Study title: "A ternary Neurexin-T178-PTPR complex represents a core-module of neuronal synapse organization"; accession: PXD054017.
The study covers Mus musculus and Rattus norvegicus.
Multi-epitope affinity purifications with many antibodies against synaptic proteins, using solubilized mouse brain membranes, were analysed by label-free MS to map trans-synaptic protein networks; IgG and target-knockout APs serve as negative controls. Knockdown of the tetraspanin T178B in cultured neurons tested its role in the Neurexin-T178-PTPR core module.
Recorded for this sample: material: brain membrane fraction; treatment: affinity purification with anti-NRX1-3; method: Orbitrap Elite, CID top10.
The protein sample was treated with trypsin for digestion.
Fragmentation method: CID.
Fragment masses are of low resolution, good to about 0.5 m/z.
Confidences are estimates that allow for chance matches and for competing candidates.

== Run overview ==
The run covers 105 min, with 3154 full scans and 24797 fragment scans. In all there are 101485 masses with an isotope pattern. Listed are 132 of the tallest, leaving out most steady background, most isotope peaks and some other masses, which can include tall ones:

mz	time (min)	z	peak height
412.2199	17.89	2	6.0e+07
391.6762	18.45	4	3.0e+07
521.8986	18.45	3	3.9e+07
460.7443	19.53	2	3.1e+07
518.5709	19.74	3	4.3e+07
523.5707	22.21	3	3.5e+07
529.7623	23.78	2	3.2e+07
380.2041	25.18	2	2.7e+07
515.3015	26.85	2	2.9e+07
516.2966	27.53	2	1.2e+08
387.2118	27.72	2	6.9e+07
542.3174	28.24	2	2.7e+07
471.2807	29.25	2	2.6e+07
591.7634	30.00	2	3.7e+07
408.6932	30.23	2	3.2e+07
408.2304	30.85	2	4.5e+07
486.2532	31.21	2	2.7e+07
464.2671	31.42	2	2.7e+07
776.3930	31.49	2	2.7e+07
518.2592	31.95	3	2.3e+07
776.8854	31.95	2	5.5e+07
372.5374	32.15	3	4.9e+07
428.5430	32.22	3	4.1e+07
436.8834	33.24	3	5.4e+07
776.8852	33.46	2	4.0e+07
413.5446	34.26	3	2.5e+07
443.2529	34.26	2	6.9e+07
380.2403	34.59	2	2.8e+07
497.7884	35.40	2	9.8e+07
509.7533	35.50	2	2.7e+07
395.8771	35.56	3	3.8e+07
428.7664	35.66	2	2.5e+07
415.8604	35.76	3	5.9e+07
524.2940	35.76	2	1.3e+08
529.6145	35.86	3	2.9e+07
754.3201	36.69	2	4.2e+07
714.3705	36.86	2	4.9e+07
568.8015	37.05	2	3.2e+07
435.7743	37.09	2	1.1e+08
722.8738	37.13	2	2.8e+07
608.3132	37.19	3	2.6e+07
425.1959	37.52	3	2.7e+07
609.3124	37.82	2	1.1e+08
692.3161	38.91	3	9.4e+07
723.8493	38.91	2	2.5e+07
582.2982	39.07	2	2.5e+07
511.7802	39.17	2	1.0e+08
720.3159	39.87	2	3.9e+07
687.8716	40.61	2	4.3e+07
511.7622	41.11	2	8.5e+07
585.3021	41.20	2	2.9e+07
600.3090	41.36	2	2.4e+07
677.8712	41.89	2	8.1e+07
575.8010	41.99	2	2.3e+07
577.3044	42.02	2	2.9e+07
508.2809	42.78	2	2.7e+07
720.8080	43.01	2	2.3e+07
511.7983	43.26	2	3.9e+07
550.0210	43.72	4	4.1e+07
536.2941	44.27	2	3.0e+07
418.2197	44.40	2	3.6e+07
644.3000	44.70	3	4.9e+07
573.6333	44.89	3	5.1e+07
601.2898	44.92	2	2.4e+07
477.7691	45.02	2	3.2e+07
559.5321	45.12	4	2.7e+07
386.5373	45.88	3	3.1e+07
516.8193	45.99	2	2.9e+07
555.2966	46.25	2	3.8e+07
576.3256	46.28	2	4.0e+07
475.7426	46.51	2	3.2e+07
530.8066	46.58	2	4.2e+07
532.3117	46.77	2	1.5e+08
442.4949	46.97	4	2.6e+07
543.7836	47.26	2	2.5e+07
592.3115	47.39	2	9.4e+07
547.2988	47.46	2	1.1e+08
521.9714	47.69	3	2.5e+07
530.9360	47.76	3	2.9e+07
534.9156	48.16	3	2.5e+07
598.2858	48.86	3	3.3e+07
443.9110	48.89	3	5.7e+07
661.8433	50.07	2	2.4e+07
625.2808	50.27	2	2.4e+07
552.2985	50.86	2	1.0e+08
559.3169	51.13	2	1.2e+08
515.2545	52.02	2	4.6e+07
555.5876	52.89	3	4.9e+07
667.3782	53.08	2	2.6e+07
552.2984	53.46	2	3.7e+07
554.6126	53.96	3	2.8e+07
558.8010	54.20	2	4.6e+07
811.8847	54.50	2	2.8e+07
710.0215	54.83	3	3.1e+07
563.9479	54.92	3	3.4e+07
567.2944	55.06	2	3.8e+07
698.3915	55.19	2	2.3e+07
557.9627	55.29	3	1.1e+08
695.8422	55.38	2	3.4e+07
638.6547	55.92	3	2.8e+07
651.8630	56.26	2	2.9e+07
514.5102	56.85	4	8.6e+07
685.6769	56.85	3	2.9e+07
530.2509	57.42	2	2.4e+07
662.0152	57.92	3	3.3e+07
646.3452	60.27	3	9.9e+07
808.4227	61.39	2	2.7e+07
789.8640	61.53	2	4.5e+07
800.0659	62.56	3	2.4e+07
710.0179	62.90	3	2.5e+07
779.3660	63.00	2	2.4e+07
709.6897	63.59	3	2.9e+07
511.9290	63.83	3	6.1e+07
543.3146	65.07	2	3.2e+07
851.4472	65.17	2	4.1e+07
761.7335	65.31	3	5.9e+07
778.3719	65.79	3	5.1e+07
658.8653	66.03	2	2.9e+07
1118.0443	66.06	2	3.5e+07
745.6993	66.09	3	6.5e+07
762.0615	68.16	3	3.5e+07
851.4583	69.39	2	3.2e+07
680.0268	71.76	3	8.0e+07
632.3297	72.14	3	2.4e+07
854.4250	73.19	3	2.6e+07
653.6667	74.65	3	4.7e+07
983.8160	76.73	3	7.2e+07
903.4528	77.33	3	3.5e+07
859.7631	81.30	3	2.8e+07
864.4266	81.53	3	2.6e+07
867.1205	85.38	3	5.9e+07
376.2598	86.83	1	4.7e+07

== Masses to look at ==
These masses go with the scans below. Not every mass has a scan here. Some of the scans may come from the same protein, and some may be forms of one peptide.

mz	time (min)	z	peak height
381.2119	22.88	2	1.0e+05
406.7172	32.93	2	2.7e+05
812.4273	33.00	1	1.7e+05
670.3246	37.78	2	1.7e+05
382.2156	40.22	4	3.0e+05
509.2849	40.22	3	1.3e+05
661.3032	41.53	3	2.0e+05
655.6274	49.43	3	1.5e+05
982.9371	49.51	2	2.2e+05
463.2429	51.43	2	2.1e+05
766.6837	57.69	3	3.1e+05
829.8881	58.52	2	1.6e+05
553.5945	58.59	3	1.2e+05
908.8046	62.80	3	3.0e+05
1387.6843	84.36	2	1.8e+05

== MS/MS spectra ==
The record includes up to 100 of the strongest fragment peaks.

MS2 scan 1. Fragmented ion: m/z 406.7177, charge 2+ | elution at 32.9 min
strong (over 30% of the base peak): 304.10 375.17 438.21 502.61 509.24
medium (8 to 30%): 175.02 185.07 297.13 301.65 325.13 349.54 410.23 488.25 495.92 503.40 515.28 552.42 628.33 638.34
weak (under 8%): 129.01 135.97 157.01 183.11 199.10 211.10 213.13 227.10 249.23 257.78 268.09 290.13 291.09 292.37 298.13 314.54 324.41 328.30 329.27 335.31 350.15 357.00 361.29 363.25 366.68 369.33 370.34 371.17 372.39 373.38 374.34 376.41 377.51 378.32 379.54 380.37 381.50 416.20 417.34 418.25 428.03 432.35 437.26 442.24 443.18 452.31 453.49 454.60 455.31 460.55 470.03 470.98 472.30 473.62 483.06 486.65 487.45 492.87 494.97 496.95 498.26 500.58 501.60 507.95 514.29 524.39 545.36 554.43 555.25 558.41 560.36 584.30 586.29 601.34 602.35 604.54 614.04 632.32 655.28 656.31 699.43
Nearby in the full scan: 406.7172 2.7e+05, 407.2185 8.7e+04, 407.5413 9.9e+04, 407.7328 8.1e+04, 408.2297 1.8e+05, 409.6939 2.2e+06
Fragment ions: 175.02 y1, 304.10 y2, 375.17 y3, 488.25 y4, 301.65 y6²⁺, 211.10 b2, 268.09 b3, 325.13 b4, 438.21 b5, 509.24 b6, 638.34 b7, 584.30 y6-H2O, 183.11 a2, 297.13 a4, 410.23 a5
Matches:
1) [Gln->pyro-Glu]-QVGGLAER [very strong]
Source protein: Phospholipid phosphatase-related protein type 3 (Plppr3, Q7TPB0)

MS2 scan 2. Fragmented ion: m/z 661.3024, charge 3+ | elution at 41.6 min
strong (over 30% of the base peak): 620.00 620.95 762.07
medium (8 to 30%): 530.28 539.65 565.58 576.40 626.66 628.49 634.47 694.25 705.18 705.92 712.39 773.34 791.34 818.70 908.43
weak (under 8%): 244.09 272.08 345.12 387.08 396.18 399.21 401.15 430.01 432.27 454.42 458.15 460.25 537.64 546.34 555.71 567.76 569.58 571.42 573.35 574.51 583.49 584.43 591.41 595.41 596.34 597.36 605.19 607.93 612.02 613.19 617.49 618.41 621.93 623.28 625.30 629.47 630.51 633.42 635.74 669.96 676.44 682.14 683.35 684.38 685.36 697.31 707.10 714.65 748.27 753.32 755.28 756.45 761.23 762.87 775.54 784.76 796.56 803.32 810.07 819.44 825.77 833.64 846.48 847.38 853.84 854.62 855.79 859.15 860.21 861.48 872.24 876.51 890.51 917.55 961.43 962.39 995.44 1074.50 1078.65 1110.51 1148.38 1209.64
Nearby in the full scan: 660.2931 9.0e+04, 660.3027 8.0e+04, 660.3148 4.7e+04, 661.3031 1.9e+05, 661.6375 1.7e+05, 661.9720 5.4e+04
Fragment ions: 272.08 y2, 401.15 y3, 530.28 y4, 773.34 y6, 1074.50 y9, 625.30 b7, 712.39 b8, 908.43 b10, 995.44 b11, 1110.51 b12, 1209.64 b13, 694.25 b8-H2O, 791.34 b16²⁺ or b9-H2O
Matches:
1) QPGMGPGSPVSDVDQEEPR [very strong]
Source protein: Phospholipid phosphatase-related protein type 3 (Plppr3, Q7TPB0)

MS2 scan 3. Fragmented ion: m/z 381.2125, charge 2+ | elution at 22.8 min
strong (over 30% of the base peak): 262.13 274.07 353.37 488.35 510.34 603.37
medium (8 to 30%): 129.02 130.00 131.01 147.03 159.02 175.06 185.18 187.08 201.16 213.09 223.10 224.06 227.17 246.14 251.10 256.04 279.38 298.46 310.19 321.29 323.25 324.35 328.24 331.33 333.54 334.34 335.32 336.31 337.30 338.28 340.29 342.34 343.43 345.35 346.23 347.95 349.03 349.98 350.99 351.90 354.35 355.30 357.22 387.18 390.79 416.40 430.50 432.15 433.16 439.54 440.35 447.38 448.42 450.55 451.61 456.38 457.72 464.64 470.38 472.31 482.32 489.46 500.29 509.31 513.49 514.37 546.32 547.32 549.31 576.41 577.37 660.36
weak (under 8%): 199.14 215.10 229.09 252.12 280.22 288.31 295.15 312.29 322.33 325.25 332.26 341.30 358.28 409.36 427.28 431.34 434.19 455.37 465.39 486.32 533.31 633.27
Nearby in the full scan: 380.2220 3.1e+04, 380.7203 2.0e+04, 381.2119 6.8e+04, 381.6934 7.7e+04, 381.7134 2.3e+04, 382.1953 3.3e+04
Fragment ions: 175.06 y1, 262.13 y2, 488.35 y4, 603.37 y5, 660.36 y6, 159.02 b2, 274.07 b3, 387.18 b4, 500.29 b5, 357.22 y3-H2O, 256.04 b3-H2O, 246.14 a3, 489.46 y4 M+1
Matches:
1) TGDLISR [moderate]
2) GTDLLSR [very weak]
Source protein: ABC-type oligopeptide transporter ABCB9 (Abcb9, Q9JJ59), if the peptide is right

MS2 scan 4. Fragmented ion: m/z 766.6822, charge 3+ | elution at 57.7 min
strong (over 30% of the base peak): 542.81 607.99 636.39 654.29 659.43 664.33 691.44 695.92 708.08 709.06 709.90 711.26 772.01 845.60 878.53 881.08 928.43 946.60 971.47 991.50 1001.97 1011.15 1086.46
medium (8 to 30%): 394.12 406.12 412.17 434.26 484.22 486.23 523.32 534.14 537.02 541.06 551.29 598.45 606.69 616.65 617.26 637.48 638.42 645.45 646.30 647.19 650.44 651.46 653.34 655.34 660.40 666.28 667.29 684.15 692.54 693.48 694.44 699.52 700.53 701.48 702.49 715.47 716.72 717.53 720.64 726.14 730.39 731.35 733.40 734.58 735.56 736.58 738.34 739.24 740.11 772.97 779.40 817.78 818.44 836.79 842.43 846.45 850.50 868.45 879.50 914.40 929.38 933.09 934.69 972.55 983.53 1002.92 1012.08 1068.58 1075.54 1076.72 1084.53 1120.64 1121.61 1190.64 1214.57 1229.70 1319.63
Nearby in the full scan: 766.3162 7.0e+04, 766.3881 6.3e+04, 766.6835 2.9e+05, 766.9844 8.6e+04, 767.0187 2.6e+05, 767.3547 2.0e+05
Fragment ions: 434.26 y4, 914.40 y8, 1086.46 y10, 1214.57 y11, 607.99 y11²⁺, 394.12 b4, 711.26 b7, 842.43 b8, 1084.53 b10, 542.81 b10²⁺, 817.78 b15²⁺, 868.45 b16²⁺, 933.09 b17²⁺, 983.53 b18²⁺, 486.23 b9²⁺ or y9²⁺, 971.47 y9 or b9
Matches:
1) ANAHGFIMELQDGYSTETGEK [very strong]
Source protein: ABC-type oligopeptide transporter ABCB9 (Abcb9, Q9JJ59)

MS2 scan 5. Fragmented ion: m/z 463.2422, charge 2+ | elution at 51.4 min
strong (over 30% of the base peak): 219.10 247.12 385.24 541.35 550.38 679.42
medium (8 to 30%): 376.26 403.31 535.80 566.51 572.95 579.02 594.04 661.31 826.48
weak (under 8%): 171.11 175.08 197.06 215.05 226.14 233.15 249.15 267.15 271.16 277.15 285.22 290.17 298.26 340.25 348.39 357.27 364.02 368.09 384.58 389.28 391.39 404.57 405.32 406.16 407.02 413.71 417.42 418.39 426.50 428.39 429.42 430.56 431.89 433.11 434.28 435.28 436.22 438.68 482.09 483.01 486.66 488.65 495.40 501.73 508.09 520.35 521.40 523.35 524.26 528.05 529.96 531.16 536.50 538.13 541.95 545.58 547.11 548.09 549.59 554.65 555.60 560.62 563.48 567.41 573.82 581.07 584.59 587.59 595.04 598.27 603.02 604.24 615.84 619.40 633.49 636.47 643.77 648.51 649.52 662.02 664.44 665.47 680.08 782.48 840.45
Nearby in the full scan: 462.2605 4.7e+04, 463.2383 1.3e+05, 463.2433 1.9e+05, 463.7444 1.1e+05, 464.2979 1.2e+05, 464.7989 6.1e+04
Fragment ions: 290.17 y2, 403.31 y3, 550.38 y4, 679.42 y5, 826.48 y6, 247.12 b2, 376.26 b3, 523.35 b4, 636.47 b5, 385.24 y3-H2O, 661.31 y5-H2O, 219.10 a2, 524.26 b4 M+1
Matches:
1) VFEFIDR [very strong]
Source protein: ABC-type oligopeptide transporter ABCB9 (Abcb9, Q9JJ59)

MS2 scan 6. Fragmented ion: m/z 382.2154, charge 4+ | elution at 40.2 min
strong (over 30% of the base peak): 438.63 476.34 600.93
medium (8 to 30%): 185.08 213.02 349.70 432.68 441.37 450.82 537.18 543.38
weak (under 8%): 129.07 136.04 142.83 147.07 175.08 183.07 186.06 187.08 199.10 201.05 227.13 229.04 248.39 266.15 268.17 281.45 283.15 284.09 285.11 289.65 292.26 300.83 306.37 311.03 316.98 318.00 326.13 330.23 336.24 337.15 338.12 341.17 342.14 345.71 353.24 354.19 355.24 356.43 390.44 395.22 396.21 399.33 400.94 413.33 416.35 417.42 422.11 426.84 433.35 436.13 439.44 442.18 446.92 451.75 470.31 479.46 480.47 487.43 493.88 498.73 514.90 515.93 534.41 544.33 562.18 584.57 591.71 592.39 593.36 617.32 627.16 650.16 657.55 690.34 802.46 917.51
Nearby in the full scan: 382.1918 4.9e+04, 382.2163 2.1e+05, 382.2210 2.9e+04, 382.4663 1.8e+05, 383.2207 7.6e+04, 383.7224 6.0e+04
Fragment ions: 284.09 y2, 399.33 y3, 562.18 y4, 345.71 y6²⁺, 450.82 y8²⁺, 543.38 y10²⁺, 600.93 y11²⁺, 657.55 y12²⁺, 476.34 y13³⁺, 213.02 b2, 441.37 b4, 129.07 y1-H2O, 432.68 y12-H2O³⁺, 185.08 a2, 442.18 b4 M+1
Matches:
1) VLLDGKPIGAYDHK [very strong]
Source protein: ABC-type oligopeptide transporter ABCB9 (Abcb9, Q9JJ59)

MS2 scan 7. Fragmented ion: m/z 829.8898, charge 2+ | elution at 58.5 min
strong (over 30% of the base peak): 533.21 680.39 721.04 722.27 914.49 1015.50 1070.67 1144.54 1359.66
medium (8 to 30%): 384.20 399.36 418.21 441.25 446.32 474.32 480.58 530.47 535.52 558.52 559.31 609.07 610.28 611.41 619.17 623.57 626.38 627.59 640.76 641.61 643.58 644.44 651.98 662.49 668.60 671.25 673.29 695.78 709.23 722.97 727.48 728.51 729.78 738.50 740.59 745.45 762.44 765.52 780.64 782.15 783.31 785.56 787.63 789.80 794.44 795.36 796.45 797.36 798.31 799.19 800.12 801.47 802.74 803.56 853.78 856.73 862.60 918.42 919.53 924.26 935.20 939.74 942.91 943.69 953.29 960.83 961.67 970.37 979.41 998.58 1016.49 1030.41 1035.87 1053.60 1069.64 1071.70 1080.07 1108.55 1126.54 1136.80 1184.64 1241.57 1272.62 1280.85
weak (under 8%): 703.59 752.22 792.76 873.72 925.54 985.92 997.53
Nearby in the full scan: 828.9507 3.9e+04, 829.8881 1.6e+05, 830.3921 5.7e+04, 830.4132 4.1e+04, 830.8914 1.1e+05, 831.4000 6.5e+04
Fragment ions: 418.21 y3, 533.21 y4, 680.39 y5, 914.49 y7, 1015.50 y8, 1144.54 y9, 1272.62 y10, 1359.66 y11, 644.44 b6, 745.45 b7, 1241.57 b11, 997.53 y8-H2O, 721.04 y12-H2O²⁺, 626.38 b6-H2O, 1108.55 b10-H2O, 1126.54 b10 or y9-H2O, 1016.49 y8 M+1
Matches:
1) SLVSQETSFFDENR [very strong]
Source protein: ABC-type oligopeptide transporter ABCB9 (Abcb9, Q9JJ59)

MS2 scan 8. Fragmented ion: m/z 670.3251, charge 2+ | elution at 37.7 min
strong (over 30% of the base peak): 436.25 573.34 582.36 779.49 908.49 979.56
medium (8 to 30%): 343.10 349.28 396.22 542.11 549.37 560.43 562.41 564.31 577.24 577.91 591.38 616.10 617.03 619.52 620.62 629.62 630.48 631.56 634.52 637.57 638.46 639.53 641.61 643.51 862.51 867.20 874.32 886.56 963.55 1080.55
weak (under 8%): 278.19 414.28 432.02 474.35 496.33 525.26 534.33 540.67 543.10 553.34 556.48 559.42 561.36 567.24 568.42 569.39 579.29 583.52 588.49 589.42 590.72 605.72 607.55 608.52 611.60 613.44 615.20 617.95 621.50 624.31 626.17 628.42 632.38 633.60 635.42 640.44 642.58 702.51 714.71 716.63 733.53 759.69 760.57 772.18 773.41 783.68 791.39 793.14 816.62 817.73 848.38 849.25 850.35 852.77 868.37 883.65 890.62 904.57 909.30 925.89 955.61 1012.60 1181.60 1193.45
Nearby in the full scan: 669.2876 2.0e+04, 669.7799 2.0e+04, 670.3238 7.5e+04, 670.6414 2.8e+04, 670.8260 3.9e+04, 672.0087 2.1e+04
Fragment ions: 278.19 y2, 349.28 y3, 436.25 y4, 549.37 y5, 779.49 y7, 908.49 y8, 979.56 y9, 1080.55 y10, 1181.60 y11, 591.38 y11²⁺, 561.36 b6, 791.39 b8, 904.57 b9, 582.36 y11-H2O²⁺, 414.28 b5-H2O, 886.56 b9-H2O, 963.55 a10, 909.30 y8 M+1
Matches:
1) ASTTAEETISAMK [very strong]
Source protein: ABC-type oligopeptide transporter ABCB9 (Abcb9, Q9JJ59)

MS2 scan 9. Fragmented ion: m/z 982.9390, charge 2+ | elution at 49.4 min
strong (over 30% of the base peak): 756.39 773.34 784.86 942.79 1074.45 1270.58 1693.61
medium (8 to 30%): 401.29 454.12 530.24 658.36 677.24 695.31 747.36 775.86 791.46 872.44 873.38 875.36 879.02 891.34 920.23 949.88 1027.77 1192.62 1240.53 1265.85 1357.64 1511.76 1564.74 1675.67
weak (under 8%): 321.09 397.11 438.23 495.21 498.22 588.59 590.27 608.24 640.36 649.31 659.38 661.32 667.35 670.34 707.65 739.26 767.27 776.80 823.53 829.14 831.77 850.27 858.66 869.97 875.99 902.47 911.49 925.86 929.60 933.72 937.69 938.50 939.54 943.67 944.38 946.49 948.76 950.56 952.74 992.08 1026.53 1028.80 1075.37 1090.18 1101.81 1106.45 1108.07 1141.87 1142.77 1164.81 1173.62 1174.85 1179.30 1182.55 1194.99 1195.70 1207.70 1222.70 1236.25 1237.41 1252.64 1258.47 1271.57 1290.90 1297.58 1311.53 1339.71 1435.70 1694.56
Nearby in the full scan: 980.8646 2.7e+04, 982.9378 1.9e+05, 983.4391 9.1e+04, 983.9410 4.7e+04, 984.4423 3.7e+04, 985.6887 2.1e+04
Compared with scan 2, the neutral mass is about 17.02 Da lighter. The peaks in common include scan 2's y3, y4, y6 and y9. Moved by the same mass: that scan's b7 to 608.24, b8 to 695.31, b10 to 891.34, b13 to 1192.62.
Fragment ions: 401.29 y3, 530.24 y4, 658.36 y5, 773.34 y6, 872.44 y7, 1074.45 y9, 1173.62 y10, 1270.58 y11, 1357.64 y12, 1511.76 y14, 756.39 y14²⁺, 784.86 y15²⁺, 879.02 y17²⁺, 397.11 b4, 454.12 b5, 608.24 b7, 695.31 b8, 891.34 b10, 1192.62 b13, 1435.70 b15, 1564.74 b16, 1693.61 b17, 640.36 y5-H2O, 1252.64 y11-H2O, 1339.71 y12-H2O, 747.36 y14-H2O²⁺, 775.86 y15-H2O²⁺, 590.27 b7-H2O, 677.24 b8-H2O, 1675.67 b17-H2O, 667.35 a8, 659.38 y5 M+1, 1271.57 y11 M+1, 1694.56 b17 M+1
Matches:
1) [Gln->pyro-Glu]-QPGMGPGSPVSDVDQEEPR [very strong]
Source protein: Phospholipid phosphatase-related protein type 3 (Plppr3, Q7TPB0)

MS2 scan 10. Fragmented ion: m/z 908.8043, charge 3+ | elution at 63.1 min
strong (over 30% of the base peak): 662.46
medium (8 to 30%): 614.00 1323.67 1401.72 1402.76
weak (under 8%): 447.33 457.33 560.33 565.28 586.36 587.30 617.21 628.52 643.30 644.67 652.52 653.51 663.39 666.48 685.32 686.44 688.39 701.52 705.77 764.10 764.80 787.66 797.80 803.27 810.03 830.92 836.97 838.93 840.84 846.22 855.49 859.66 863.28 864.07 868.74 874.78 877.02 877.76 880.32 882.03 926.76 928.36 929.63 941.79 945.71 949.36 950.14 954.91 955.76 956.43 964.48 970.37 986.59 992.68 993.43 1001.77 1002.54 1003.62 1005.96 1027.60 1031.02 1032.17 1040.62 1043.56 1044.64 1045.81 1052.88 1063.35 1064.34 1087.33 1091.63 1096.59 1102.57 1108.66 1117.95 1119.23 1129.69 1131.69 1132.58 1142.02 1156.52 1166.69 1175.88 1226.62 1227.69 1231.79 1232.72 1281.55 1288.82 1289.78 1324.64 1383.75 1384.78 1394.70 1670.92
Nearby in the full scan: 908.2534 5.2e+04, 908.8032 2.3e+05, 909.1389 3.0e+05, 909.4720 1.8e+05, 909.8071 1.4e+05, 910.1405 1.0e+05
Fragment ions: 447.33 y5, 688.39 y8, 1129.69 y13, 565.28 y13²⁺, 1226.62 y14, 614.00 y14²⁺, 1323.67 y15, 662.46 y15²⁺, 1175.88 y26²⁺, 1401.72 b15, 701.52 b15²⁺, 1383.75 b15-H2O, 1227.69 y14 M+1, 1324.64 y15 M+1, 1384.78 b15-H2O M+1, 1402.76 b15 M+1
Matches:
1) FGAVATVNLATGEGLPPPGASEGALGAGSR [strong]
Source protein: Phospholipid phosphatase-related protein type 3 (Plppr3, Q7TPB0)

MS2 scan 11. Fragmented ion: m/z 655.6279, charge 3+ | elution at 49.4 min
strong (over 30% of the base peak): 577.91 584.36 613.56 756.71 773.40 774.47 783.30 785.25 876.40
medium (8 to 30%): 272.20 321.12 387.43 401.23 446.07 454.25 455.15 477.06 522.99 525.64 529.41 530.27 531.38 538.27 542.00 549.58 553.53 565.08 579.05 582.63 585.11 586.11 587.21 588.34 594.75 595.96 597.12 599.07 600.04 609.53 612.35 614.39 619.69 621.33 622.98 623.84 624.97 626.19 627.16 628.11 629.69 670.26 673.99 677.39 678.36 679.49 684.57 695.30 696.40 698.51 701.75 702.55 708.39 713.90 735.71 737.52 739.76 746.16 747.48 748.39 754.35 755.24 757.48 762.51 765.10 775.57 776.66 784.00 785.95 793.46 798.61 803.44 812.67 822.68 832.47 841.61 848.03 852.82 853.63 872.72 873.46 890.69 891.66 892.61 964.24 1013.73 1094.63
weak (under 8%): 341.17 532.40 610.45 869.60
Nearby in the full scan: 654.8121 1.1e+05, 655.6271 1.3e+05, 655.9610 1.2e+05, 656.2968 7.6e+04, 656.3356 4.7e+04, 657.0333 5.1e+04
The same neutral mass as scan 9, at another charge and at about the same time. Recurring here: scan 9's b5, b8, y3, y4, y6, y14²⁺ and y15²⁺.
Fragment ions: 272.20 y2, 401.23 y3, 530.27 y4, 773.40 y6, 679.49 y12²⁺, 756.71 y14²⁺, 785.25 y15²⁺, 454.25 b5, 695.30 b8, 783.30 b16²⁺, 455.15 b5 M+1, 774.47 y6 M+1
Matches:
1) [Gln->pyro-Glu]-QPGMGPGSPVSDVDQEEPR [very strong]
Source protein: Phospholipid phosphatase-related protein type 3 (Plppr3, Q7TPB0)

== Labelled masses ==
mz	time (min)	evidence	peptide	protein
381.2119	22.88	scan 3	TGDLISR (uncertain)	Abcb9, if the peptide is right
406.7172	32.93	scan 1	[Gln->pyro-Glu]-QVGGLAER	Plppr3
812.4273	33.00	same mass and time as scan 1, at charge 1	[Gln->pyro-Glu]-QVGGLAER	Plppr3
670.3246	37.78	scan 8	ASTTAEETISAMK	Abcb9
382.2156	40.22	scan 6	VLLDGKPIGAYDHK	Abcb9
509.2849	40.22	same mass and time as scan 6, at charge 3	VLLDGKPIGAYDHK	Abcb9
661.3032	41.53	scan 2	QPGMGPGSPVSDVDQEEPR	Plppr3
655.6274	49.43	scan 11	[Gln->pyro-Glu]-QPGMGPGSPVSDVDQEEPR	Plppr3
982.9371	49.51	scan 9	[Gln->pyro-Glu]-QPGMGPGSPVSDVDQEEPR	Plppr3
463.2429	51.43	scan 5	VFEFIDR	Abcb9
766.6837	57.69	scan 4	ANAHGFIMELQDGYSTETGEK	Abcb9
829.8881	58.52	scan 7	SLVSQETSFFDENR	Abcb9
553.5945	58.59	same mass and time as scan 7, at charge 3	SLVSQETSFFDENR	Abcb9
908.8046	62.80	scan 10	FGAVATVNLATGEGLPPPGASEGALGAGSR	Plppr3
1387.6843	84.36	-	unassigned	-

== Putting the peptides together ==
- Scans 1, 2, 9, 10 and 11: 3 peptides of Phospholipid phosphatase-related protein type 3 (Plppr3, Q7TPB0). These scans cover residues 634-682 and 689-696 of its 716 residues.
- Scans 4, 5, 6, 7 and 8: 5 peptides of ABC-type oligopeptide transporter ABCB9 (Abcb9, Q9JJ59). These scans cover residues 264-277, 360-372, 475-481, 559-572 and 615-635 of its 762 residues. Scan 3 may belong here too.